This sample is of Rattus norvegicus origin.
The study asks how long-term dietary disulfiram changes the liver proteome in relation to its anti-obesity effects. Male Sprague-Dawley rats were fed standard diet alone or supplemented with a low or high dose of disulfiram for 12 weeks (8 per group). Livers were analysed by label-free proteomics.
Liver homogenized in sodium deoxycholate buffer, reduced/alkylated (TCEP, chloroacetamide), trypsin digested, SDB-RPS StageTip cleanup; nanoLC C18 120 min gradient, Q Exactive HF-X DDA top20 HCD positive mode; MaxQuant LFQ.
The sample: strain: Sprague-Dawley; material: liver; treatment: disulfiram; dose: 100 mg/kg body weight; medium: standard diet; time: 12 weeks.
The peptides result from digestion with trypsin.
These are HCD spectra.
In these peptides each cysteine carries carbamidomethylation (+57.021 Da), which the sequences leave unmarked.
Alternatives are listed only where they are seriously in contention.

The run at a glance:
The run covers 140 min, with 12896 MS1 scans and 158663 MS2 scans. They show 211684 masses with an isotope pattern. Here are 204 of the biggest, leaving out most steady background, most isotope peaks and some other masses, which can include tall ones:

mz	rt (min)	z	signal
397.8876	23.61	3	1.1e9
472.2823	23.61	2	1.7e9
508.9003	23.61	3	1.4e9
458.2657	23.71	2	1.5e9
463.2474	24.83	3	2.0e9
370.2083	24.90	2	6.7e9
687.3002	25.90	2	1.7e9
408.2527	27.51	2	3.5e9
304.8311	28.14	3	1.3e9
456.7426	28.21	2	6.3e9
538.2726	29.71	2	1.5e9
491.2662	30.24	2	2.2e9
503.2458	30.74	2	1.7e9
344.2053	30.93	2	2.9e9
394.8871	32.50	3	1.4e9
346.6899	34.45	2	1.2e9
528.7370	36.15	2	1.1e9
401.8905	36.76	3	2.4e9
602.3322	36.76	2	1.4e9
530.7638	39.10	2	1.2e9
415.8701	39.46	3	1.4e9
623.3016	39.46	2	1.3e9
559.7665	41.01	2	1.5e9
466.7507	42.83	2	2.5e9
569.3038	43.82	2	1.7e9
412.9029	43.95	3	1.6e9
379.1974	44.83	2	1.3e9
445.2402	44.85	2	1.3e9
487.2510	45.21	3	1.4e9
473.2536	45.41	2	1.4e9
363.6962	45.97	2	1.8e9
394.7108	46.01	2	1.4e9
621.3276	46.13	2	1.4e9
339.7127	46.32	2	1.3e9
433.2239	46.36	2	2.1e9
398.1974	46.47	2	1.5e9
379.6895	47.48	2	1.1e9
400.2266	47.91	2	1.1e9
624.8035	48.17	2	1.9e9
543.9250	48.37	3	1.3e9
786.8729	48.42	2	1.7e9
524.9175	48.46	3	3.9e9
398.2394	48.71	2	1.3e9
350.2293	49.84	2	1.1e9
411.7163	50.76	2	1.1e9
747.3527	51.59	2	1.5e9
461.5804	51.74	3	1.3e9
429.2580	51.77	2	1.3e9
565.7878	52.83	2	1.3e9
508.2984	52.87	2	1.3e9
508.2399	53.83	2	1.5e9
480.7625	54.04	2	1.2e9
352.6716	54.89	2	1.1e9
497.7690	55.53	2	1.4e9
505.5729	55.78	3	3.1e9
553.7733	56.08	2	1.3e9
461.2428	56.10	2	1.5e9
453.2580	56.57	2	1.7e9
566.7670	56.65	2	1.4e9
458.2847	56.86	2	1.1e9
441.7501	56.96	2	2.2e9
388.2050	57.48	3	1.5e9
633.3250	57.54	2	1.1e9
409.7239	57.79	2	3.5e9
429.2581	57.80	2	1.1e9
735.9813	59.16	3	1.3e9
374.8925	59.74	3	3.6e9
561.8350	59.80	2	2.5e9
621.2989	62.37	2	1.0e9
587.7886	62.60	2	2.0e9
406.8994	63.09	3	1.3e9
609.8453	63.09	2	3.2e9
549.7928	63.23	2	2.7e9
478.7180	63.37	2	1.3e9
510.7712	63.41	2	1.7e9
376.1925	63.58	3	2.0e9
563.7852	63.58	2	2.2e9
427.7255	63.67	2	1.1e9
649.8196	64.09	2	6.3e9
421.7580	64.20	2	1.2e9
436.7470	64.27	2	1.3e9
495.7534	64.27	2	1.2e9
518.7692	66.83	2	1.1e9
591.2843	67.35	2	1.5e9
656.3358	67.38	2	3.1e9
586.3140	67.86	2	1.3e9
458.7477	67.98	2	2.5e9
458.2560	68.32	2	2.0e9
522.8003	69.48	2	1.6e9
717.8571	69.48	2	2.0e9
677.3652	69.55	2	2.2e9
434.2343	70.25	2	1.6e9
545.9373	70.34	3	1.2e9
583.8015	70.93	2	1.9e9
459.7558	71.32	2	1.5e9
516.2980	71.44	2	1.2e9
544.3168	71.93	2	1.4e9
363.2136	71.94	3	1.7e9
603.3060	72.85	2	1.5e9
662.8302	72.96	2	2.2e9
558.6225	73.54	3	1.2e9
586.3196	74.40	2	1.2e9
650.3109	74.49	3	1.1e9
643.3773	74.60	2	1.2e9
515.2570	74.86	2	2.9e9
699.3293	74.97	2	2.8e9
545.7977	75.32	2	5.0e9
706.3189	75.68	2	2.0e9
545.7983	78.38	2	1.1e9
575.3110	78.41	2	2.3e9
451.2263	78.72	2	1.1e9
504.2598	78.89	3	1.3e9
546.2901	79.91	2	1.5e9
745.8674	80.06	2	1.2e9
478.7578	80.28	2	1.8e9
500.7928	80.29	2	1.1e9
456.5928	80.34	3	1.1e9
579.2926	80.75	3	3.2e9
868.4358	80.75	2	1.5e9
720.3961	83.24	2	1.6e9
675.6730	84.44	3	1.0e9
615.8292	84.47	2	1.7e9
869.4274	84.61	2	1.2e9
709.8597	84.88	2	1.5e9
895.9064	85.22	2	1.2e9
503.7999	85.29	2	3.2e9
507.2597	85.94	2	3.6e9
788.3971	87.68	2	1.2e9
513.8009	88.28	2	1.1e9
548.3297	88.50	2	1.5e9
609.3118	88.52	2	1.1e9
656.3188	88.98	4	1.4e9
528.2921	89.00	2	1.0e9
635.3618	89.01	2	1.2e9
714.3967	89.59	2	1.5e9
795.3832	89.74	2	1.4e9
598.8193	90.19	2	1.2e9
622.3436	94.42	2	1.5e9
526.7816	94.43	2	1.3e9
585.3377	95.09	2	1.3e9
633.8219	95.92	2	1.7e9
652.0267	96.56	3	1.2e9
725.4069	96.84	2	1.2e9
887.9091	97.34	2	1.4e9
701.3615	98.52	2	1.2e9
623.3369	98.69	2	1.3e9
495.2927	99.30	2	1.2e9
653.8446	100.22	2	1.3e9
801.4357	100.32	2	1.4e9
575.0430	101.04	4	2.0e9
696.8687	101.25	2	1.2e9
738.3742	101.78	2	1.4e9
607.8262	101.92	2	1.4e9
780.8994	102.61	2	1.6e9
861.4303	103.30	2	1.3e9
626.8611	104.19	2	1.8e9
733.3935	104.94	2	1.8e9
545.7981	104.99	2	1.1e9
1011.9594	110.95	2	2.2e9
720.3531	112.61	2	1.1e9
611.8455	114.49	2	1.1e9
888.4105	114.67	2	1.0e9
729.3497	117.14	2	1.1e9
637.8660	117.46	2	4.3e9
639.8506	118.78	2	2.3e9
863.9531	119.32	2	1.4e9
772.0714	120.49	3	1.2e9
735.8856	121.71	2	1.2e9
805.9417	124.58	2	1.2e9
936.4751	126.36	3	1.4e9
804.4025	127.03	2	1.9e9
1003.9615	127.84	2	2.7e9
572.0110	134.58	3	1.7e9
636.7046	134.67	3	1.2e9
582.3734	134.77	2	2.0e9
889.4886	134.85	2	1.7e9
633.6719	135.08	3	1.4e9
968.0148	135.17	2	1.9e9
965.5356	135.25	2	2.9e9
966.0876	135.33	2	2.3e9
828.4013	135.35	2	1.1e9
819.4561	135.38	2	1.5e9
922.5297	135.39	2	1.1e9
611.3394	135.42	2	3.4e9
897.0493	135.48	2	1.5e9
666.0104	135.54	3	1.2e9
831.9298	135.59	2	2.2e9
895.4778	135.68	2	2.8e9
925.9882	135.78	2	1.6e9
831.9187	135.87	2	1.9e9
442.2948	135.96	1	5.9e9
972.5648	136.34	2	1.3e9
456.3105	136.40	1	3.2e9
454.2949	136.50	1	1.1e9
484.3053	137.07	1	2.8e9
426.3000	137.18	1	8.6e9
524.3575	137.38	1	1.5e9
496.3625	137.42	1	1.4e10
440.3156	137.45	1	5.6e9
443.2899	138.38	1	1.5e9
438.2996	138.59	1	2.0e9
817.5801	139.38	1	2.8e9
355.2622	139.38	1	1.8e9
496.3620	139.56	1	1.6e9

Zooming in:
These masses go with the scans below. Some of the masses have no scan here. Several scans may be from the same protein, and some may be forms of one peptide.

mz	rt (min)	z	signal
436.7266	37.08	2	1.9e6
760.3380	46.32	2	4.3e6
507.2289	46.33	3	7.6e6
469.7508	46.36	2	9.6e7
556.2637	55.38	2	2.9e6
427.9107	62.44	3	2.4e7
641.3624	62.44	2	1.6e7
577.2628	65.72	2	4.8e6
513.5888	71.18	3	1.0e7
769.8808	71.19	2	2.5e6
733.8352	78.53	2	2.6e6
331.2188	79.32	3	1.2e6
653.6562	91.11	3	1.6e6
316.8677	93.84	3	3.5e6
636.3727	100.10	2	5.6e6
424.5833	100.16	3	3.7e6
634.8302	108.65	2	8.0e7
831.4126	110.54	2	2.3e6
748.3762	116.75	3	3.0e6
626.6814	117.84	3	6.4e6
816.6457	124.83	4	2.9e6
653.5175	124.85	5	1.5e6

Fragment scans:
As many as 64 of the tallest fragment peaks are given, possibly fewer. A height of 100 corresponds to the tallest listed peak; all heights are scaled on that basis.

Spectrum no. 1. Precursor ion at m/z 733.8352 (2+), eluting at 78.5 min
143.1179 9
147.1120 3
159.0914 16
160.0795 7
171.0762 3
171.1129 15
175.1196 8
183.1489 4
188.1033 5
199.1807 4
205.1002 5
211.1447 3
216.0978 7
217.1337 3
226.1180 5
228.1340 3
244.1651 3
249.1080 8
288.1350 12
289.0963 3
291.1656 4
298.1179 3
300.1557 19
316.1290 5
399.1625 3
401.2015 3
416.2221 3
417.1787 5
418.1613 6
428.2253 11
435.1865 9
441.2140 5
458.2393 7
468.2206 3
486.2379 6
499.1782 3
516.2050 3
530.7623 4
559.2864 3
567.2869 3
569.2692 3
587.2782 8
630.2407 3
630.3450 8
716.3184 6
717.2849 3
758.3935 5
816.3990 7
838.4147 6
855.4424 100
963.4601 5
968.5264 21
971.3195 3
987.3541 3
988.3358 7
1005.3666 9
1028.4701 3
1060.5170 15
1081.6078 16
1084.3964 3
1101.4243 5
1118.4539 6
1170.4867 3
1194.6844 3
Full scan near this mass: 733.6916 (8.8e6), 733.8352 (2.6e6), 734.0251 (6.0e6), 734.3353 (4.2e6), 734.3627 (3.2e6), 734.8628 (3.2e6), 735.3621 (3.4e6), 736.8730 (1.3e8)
First choice: GDFSPFGNTQGPSR
Estimated confidence: 0.90
Source protein: Rab3 GTPase-activating protein non-catalytic subunit (Rab3gap2, Q5U1Z0)
Fragment annotation:
- 175.12: y1
- 416.22: y4
- 530.76: y10++
- 816.40: y8
- 963.46: y9
- 1060.52: y10
Apparently also in the isolation window: NTNDANSCQIIIPQNQVNR (3+), giving b2 216.10, b5 516.21, b7 717.28, y6 758.39, y7 855.44, y8 968.53, b9 1005.37, y9 1081.61, b10 1118.45

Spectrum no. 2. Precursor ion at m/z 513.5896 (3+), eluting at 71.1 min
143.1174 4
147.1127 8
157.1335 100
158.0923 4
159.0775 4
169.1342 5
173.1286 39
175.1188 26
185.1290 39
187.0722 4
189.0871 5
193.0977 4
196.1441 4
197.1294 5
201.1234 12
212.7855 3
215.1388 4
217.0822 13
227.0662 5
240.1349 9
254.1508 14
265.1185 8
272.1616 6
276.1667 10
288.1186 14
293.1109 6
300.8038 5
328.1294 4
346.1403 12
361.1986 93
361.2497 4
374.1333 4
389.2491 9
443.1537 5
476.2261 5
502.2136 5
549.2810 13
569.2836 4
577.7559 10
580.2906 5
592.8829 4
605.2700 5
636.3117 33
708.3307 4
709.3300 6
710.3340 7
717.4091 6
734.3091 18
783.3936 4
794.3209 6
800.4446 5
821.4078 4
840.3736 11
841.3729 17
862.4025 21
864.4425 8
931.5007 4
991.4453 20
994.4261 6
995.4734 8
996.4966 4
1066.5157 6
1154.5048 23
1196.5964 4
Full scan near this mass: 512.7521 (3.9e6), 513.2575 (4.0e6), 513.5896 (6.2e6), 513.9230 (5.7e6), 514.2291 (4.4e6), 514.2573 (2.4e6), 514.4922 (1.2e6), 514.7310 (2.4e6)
First choice: LASIYEKEEDWR
Estimated confidence: 0.99
Source protein: COP9 signalosome complex subunit 4 (Cops4, Q68FS2)
Fragment annotation:
- 157.13: a2
- 158.09: y1-NH3
- 159.08: AS internal
- 173.13: SI-CO internal
- 175.12: y1
- 185.13: b2
- 201.12: SI internal
- 254.15: b3-H2O
- 265.12: YE-CO internal
- 272.16: b3
- 293.11: YE internal
- 361.20: y2
- 476.23: y3
- 502.21: KEED internal
- 577.76: y8++
- 605.27: y4
- 734.31: y5
- 862.40: y6
- 991.45: y7
- 1154.50: y8

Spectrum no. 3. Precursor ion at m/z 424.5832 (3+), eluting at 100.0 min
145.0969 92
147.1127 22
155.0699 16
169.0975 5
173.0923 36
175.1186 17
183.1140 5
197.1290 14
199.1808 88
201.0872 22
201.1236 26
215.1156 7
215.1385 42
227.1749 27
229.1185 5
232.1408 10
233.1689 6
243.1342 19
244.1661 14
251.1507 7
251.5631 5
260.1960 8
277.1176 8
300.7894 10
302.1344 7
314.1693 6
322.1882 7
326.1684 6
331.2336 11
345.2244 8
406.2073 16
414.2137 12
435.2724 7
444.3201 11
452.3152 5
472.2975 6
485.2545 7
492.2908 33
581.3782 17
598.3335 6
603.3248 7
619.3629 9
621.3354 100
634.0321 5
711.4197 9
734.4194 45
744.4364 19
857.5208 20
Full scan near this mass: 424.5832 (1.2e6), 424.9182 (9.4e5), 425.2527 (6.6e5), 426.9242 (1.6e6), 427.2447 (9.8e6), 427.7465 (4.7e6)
First choice: TAEILYHLALK
Estimated confidence: 0.99
Source protein: Alpha-mannosidase 2 (Man2a1, P28494)
Fragment annotation:
- 145.10: a2
- 147.11: y1
- 173.09: b2
- 260.20: y2
- 302.13: b3
- 314.17: AEI internal
- 322.19: HLA internal
- 331.23: y3
- 414.21: LYH internal
- 435.27: HLAL internal
- 444.32: y4
- 581.38: y5
- 744.44: y6
- 857.52: y7
Apparently also in the isolation window: ILEFLGR (2+), giving y1 175.12, b2 227.17, y2 232.14, y3 345.22, y4 492.29, y5 621.34, y6 734.42

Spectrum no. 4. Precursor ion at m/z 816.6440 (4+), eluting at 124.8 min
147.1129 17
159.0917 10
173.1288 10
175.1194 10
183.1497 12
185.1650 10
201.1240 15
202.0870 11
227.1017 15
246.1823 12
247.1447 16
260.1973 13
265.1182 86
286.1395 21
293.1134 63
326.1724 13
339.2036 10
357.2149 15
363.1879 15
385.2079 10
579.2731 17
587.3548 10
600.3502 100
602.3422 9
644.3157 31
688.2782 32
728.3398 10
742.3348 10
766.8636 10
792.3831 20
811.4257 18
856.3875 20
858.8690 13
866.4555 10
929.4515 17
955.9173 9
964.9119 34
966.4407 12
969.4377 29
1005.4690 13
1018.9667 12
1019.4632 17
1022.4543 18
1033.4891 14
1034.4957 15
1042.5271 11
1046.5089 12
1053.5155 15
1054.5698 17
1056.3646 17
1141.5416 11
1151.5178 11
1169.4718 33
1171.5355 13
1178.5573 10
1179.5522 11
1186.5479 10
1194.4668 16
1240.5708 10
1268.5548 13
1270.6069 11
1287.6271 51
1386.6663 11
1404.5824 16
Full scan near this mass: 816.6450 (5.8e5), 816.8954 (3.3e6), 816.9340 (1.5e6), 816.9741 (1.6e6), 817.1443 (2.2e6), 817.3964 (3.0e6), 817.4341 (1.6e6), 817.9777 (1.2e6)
First choice: YEADEWDREPLQVFVVPHSHNDPGWLK
Estimated confidence: 0.90
Source protein: Alpha-mannosidase 2 (Man2a1, P28494)
Fragment annotation:
- 147.11: y1
- 159.09: imm(W)
- 260.20: y2
- 265.12: a2
- 293.11: b2
- 339.20: PLQ internal
- 600.35: y5
- 644.32: y11++
- 688.28: PHSHND internal
- 866.46: y15++
- 1053.52: y9
- 1194.47: b9
- 1270.61: y11-NH3
- 1287.63: y11

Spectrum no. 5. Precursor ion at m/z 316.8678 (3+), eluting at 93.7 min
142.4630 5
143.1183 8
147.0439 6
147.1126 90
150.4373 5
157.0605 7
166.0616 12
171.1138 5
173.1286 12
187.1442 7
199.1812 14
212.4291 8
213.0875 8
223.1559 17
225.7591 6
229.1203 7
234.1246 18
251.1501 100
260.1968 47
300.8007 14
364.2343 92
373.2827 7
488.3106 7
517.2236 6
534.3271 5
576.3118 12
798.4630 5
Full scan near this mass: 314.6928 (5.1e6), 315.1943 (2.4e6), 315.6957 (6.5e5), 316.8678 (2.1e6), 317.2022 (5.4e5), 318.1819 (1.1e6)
First choice: DKKGFIIK
Estimated confidence: 0.90
Source protein: OTU domain-containing protein 5 (Otud5, Q2YDU3)
Fragment annotation:
- 147.11: y1
- 187.14: y3++
- 260.20: y2
- 373.28: y3
- 576.31: b5

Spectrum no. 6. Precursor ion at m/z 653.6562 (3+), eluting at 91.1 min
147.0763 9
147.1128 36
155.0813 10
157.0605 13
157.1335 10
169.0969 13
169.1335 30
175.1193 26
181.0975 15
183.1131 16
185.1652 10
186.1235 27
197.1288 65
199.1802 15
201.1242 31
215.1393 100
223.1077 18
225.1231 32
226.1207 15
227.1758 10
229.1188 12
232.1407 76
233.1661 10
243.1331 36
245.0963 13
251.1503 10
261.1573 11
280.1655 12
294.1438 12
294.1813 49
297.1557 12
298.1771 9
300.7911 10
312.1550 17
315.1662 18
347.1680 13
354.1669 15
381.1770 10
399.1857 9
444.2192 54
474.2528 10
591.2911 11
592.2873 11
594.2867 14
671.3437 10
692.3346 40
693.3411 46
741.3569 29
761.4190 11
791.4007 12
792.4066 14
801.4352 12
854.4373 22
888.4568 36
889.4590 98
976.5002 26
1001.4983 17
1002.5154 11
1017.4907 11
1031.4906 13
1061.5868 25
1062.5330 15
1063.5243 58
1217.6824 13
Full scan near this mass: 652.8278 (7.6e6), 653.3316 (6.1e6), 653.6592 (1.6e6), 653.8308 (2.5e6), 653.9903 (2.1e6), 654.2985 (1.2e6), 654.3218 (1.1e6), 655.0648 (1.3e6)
First choice: GKEVEDGDKFIFNADFK
Estimated confidence: 0.99
Source protein: Cullin-4A (Cul4a, B2RYJ3)
Fragment annotation:
- 147.11: y1
- 169.10: b2-NH3
- 186.12: b2
- 294.18: y2
- 297.16: b3-H2O
- 315.17: b3
- 594.29: y5
- 741.36: y6
- 854.44: y7

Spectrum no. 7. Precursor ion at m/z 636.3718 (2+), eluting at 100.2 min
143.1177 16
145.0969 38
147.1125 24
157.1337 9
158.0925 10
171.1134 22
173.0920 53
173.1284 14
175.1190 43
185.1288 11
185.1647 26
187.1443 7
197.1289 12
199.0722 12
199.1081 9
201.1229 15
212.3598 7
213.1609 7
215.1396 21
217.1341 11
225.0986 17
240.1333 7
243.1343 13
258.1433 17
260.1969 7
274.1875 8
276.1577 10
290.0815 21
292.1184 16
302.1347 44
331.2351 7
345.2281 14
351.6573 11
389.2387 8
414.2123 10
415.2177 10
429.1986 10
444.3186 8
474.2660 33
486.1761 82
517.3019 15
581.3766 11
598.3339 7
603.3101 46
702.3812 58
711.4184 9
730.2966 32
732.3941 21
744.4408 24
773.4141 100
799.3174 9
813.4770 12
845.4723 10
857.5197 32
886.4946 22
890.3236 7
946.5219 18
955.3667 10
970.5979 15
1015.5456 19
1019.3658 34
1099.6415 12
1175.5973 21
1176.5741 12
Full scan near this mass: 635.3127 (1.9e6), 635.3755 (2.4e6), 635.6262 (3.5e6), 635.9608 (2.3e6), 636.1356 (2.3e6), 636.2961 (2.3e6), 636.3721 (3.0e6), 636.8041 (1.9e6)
The same neutral mass as scan 3, in a different charge state and at about the same time. Shared peaks include that scan's b3, y1, y2, y3, y4, y5, y6 and y7.
First choice: TAEILYHLALK
Estimated confidence: 0.99
Source protein: Alpha-mannosidase 2 (Man2a1, P28494)
Fragment annotation:
- 145.10: a2
- 147.11: y1
- 173.09: b2
- 260.20: y2
- 302.13: b3
- 331.24: y3
- 414.21: LYH internal
- 415.22: b4
- 444.32: y4
- 581.38: y5
- 744.44: y6
- 857.52: y7
- 970.60: y8
- 1099.64: y9

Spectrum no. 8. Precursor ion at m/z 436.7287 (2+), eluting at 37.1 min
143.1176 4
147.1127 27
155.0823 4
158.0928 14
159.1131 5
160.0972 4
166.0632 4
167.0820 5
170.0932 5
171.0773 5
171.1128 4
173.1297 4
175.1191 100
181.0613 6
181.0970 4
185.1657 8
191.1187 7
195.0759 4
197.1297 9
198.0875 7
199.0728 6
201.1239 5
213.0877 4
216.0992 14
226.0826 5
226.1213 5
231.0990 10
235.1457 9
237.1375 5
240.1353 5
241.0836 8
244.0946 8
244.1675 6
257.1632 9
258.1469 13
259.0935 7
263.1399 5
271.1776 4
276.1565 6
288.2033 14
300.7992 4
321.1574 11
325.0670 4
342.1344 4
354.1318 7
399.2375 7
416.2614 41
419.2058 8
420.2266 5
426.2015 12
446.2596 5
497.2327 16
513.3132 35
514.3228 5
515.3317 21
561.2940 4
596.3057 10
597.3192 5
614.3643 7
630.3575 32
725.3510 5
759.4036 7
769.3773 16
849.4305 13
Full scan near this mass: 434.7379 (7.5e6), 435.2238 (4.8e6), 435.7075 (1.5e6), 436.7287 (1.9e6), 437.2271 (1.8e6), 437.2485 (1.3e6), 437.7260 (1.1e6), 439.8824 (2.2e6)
First choice: EETPGALR
Estimated confidence: 0.99
Source protein: Rab3 GTPase-activating protein non-catalytic subunit (Rab3gap2, Q5U1Z0)
Fragment annotation:
- 158.09: y1-NH3
- 175.12: y1
- 231.10: a2
- 241.08: b2-H2O
- 257.16: y5++
- 259.09: b2
- 271.18: y2-NH3
- 288.20: y2
- 342.13: b3-H2O
- 399.24: y4-NH3
- 416.26: y4
- 513.31: y5
- 614.36: y6

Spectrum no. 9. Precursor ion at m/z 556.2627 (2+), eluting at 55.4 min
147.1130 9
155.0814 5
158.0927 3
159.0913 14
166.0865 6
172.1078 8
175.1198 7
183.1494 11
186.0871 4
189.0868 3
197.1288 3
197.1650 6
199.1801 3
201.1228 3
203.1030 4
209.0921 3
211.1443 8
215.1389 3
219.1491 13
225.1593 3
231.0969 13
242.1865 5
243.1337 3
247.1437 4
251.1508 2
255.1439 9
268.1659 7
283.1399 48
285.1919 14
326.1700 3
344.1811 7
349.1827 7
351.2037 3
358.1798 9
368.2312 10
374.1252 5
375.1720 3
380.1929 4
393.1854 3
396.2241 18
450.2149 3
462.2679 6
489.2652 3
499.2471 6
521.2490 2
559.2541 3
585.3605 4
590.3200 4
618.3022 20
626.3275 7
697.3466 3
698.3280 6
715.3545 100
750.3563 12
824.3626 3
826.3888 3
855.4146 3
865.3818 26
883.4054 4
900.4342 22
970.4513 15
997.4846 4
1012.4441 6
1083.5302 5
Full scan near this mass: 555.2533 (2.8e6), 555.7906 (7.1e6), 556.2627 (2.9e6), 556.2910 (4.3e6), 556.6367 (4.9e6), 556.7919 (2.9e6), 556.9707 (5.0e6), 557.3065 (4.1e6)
First choice: VFDCQLSSR
Estimated confidence: 0.99
Source protein: Alpha-mannosidase 2 (Man2a1, P28494)
Fragment annotation:
- 158.09: y1-NH3
- 175.12: y1
- 219.15: a2
- 247.14: b2
- 349.18: y3
- 462.27: y4
- 590.32: y5
- 750.36: y6
- 865.38: y7
- 1012.44: y8
Apparently also in the isolation window: LPGQPPASMGR (2+), giving b2 211.14, b3 268.17, b4 396.22, y4 450.21, y5 521.25, y6 618.30, y7 715.35, y9 900.43, y10 997.48

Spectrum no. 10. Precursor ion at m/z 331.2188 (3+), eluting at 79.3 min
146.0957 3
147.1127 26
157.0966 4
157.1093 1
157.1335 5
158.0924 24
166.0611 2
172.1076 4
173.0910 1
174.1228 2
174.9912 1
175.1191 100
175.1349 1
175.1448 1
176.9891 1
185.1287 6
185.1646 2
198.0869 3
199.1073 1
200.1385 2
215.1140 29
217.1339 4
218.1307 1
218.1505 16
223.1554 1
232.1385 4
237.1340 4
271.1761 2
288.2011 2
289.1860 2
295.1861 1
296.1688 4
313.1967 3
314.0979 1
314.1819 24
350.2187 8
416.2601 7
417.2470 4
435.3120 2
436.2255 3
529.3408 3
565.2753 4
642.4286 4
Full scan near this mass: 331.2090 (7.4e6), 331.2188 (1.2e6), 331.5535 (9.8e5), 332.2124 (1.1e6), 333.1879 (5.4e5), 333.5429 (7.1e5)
First choice: LVHIIGALR
Estimated confidence: 0.80
Runners-up: something unlisted [0.20]
Source protein: Transmembrane protein 43 (Tmem43, Q5XIP9), if the peptide is right
Fragment annotation:
- 157.11: y1-H2O
- 157.13: AL-CO internal
- 158.09: y1-NH3
- 175.12: y1
- 185.13: AL internal
- 185.16: a2
- 237.13: VH internal
- 271.18: y2-NH3
- 288.20: y2
- 350.22: b3
- 416.26: y4
- 529.34: y5
- 642.43: y6

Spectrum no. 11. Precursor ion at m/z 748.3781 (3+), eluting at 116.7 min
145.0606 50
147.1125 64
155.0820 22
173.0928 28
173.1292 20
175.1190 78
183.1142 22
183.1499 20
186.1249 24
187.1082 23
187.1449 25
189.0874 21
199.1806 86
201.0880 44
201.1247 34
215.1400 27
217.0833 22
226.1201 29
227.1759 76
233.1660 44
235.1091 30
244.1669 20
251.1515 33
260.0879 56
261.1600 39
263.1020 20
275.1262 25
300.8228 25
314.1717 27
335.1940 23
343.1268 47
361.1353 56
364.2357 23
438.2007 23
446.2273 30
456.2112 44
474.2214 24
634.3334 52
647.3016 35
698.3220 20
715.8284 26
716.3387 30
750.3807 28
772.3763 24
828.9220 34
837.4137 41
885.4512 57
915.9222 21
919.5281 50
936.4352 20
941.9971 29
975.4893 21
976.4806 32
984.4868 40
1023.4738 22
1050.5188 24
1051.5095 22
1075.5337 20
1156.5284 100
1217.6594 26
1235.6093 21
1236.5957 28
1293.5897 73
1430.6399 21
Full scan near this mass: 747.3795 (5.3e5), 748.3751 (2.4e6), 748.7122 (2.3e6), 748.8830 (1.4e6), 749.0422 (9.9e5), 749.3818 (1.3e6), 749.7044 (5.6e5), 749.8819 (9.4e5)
First choice: SGDTLLLLHHGDFSAEEVFR
Estimated confidence: 0.99
Source protein: Transmembrane protein 43 (Tmem43, Q5XIP9)
Fragment annotation:
- 145.06: b2
- 175.12: y1
- 260.09: b3
- 343.13: b4-H2O
- 361.14: b4
- 364.24: LLH internal
- 446.23: a5
- 456.21: b5-H2O
- 474.22: b5
- 647.30: y11++
- 715.83: y12++
- 750.38: y6
- 772.38: y13++
- 828.92: y14++
- 837.41: y7
- 885.45: y15++
- 942.00: y16++
- 984.49: y8
- 1156.53: y10
- 1293.59: y11
- 1430.64: y12

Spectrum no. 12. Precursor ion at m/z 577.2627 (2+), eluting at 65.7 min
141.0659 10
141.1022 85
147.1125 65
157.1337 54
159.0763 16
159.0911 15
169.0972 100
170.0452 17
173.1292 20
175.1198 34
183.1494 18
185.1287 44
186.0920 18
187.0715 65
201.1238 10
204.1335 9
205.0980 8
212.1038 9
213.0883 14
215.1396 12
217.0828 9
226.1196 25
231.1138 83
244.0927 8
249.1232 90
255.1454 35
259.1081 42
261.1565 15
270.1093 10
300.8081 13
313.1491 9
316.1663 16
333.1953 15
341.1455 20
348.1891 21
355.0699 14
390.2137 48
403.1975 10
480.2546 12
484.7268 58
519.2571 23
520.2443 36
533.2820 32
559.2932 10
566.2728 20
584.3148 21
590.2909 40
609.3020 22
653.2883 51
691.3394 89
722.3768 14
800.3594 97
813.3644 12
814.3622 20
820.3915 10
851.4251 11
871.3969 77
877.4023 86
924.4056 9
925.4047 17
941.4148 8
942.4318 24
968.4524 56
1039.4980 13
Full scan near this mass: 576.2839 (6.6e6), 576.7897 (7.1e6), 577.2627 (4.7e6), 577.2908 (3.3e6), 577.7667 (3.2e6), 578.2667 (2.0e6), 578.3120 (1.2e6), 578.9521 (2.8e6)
First choice: EFGETAEGWK
Estimated confidence: 0.99
Source protein: Nucleobindin-1 (Nucb1, Q63083)
Fragment annotation:
- 147.11: y1
- 159.09: imm(W)
- 249.12: a2
- 259.11: b2-H2O
- 316.17: y2-NH3
- 333.20: y2
- 390.21: y3
- 519.26: y4
- 590.29: y5
- 691.34: y6
- 820.39: y7
- 877.40: y8

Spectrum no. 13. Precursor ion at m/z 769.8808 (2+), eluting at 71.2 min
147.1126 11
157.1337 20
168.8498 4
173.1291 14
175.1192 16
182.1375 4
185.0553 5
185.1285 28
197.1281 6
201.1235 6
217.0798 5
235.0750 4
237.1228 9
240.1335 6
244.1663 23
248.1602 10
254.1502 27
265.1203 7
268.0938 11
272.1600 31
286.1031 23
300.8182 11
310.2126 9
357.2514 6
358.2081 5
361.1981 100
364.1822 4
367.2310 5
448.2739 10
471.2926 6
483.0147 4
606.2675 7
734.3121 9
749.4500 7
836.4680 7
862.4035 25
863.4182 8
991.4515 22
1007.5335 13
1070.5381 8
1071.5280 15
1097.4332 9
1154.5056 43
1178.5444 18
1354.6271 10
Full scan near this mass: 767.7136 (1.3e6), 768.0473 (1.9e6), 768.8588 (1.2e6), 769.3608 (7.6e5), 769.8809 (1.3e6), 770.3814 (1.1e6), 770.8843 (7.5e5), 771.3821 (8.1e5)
The same neutral mass as scan 2, in a different charge state and at about the same time. Shared peaks include scan 2's b2, b3, y1, y2, y5, y6, y7 and y8.
First choice: LASIYEKEEDWR
Estimated confidence: 0.99
Source protein: COP9 signalosome complex subunit 4 (Cops4, Q68FS2)
Fragment annotation:
- 157.13: a2
- 173.13: SI-CO internal
- 175.12: y1
- 185.13: b2
- 201.12: SI internal
- 244.17: a3
- 254.15: b3-H2O
- 272.16: b3
- 361.20: y2
- 367.23: b4-H2O
- 734.31: y5
- 862.40: y6
- 991.45: y7
- 1154.51: y8
- 1178.54: b10
- 1354.63: y10

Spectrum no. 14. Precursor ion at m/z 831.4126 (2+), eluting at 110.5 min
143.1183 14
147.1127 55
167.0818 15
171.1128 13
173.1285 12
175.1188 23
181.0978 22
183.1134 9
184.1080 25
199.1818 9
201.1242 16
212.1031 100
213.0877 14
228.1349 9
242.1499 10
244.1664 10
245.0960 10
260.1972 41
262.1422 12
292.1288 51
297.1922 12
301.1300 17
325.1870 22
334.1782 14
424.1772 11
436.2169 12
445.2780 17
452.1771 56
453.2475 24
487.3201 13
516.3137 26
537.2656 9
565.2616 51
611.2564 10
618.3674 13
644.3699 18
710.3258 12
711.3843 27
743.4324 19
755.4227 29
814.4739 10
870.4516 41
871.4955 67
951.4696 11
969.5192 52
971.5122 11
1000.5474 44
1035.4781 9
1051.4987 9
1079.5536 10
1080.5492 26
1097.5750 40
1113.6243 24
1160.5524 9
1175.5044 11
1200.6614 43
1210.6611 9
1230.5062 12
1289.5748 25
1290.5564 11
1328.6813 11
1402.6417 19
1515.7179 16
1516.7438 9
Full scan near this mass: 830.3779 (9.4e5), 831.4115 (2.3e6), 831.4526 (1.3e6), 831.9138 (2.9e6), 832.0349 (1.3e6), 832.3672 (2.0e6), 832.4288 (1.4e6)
First choice: [-17.0265]-QEPNLQVDHMNLLK
Estimated confidence: 0.90
Source protein: Nucleobindin-1 (Nucb1, Q63083)
Fragment annotation:
- 147.11: y1
- 213.09: a2
- 260.20: y2
- 325.19: PNL internal
- 452.18: b4
- 453.25: PNLQ internal
- 487.32: y4
- 537.27: a5
- 565.26: b5
- 618.37: y5
- 711.38: y12++
- 755.42: y6
- 870.45: y7
- 969.52: y8
- 1080.55: y9-NH3
- 1097.58: y9
- 1175.50: b10
- 1210.66: y10
- 1402.64: b12
- 1515.72: b13

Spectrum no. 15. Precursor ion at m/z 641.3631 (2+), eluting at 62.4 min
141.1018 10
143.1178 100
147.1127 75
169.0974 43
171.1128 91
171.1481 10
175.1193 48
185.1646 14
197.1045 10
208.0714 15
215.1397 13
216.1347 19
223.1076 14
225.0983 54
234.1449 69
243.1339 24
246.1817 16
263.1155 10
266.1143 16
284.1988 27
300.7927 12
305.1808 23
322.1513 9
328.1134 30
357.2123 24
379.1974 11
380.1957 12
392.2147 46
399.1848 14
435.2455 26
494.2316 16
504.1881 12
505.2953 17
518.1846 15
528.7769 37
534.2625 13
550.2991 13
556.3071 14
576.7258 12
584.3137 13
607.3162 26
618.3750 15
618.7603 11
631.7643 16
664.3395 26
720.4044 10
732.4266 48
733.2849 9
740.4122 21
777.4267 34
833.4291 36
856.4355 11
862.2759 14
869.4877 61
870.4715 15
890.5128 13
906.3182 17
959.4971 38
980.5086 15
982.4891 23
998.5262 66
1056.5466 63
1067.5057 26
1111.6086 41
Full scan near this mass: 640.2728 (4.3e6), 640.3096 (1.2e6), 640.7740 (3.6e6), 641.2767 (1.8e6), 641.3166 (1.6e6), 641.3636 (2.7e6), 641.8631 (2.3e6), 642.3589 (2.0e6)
First choice: AVIEHNLLSASK
Estimated confidence: 0.99
Source protein: COP9 signalosome complex subunit 4 (Cops4, Q68FS2)
Fragment annotation:
- 143.12: a2
- 147.11: y1
- 171.11: b2
- 215.14: IE-CO internal
- 216.13: y2-H2O
- 234.14: y2
- 243.13: IE internal
- 284.20: b3
- 305.18: y3
- 380.20: IEH internal
- 392.21: y4
- 435.25: y8++
- 505.30: y5
- 550.30: b5
- 556.31: y10++
- 618.38: y6
- 664.34: b6
- 732.43: y7
- 777.43: b7
- 869.49: y8
- 890.51: b8
- 980.51: y9-H2O
- 998.53: y9
- 1111.61: y10

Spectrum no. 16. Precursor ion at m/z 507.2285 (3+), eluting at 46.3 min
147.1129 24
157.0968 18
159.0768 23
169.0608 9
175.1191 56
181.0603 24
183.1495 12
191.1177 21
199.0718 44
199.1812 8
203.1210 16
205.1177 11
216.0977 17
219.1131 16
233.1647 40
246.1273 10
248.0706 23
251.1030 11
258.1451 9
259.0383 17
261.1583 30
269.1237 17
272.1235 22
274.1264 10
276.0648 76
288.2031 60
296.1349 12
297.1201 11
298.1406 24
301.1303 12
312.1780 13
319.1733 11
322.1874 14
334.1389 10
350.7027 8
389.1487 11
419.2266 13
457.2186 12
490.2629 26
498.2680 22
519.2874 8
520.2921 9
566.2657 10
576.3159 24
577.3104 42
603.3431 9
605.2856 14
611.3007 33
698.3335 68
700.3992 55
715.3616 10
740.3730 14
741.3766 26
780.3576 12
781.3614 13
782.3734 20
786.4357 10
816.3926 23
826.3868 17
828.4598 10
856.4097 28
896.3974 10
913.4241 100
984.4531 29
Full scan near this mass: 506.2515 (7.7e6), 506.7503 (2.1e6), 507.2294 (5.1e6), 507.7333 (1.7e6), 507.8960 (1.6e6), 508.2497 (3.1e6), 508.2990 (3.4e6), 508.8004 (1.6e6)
First choice: DCLFASQSGNQHR
Estimated confidence: 0.99
Source protein: Alpha-mannosidase 2 (Man2a1, P28494)
Fragment annotation:
- 175.12: y1
- 248.07: a2
- 276.06: b2
- 312.18: y2
- 389.15: b3
- 419.23: LFAS internal
- 457.22: y8++
- 566.27: y10++
- 611.30: y5
- 698.33: y6
- 826.39: y7
- 896.40: y8-NH3
- 913.42: y8
- 984.45: y9

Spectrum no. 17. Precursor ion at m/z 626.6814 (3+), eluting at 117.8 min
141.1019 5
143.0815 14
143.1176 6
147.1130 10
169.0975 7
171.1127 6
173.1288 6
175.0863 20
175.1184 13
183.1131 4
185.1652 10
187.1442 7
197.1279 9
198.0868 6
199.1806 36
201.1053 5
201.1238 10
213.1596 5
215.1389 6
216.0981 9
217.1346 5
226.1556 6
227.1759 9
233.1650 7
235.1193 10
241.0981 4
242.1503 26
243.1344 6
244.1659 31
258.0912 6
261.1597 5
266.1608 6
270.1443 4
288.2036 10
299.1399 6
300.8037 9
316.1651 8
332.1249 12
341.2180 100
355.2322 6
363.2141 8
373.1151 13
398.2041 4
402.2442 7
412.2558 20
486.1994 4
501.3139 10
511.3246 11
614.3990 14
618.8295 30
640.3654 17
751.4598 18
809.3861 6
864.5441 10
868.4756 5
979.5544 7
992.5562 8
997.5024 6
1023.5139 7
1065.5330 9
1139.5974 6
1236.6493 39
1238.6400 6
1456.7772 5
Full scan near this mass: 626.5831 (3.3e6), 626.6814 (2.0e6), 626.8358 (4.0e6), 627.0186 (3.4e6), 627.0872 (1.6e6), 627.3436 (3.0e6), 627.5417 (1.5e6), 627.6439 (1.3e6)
First choice: LLQSSLPCDIHLVNLR
Estimated confidence: 0.99
Source protein: Alpha-mannosidase 2 (Man2a1, P28494)
Fragment annotation:
- 175.12: y1
- 199.18: a2
- 227.18: b2
- 288.20: y2
- 355.23: b3
- 373.12: PCD internal
- 402.24: y3
- 486.20: LPCD internal
- 501.31: y4
- 614.40: y5
- 618.83: y10++
- 751.46: y6
- 864.54: y7
- 979.55: y8
- 1139.60: y9
- 1236.65: y10

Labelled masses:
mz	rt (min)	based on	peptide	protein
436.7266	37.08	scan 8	EETPGALR	Rab3gap2
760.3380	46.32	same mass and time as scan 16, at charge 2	DCLFASQSGNQHR	Man2a1
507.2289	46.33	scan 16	DCLFASQSGNQHR	Man2a1
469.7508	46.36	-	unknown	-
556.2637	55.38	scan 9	VFDCQLSSR	Man2a1
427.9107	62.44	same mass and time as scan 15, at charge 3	AVIEHNLLSASK	Cops4
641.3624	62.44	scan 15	AVIEHNLLSASK	Cops4
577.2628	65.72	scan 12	EFGETAEGWK	Nucb1
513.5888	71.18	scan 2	LASIYEKEEDWR	Cops4
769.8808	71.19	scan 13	LASIYEKEEDWR	Cops4
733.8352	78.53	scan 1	GDFSPFGNTQGPSR	Rab3gap2
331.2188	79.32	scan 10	LVHIIGALR (uncertain)	Tmem43, if the peptide is right
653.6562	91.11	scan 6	GKEVEDGDKFIFNADFK	Cul4a
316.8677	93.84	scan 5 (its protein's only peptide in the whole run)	DKKGFIIK	Otud5 (rests on one peptide)
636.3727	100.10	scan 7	TAEILYHLALK	Man2a1
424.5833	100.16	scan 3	TAEILYHLALK	Man2a1
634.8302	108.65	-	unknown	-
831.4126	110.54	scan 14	[-17.0265]-QEPNLQVDHMNLLK	Nucb1
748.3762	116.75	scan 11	SGDTLLLLHHGDFSAEEVFR	Tmem43
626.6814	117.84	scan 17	LLQSSLPCDIHLVNLR	Man2a1
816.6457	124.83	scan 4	YEADEWDREPLQVFVVPHSHNDPGWLK	Man2a1
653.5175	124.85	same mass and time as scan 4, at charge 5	YEADEWDREPLQVFVVPHSHNDPGWLK	Man2a1

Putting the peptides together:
- Scans 1 and 8: 2 peptides of Rab3 GTPase-activating protein non-catalytic subunit (Rab3gap2, Q5U1Z0). These scans cover residues 27-34 and 445-458 of its 1386 residues.
- Scans 2, 13 and 15: 2 peptides of COP9 signalosome complex subunit 4 (Cops4, Q68FS2). These scans cover residues 110-121 and 303-314 of its 406 residues.
- Scans 3, 4, 7, 9, 16 and 17: 5 peptides of Alpha-mannosidase 2 (Man2a1, P28494). These scans cover residues 114-126, 155-181, 526-536, 1041-1056 and 1078-1086 of its 1148 residues.
- Scans 12 and 14: 2 peptides of Nucleobindin-1 (Nucb1, Q63083). These scans cover residues 122-135 and 324-333 of its 459 residues.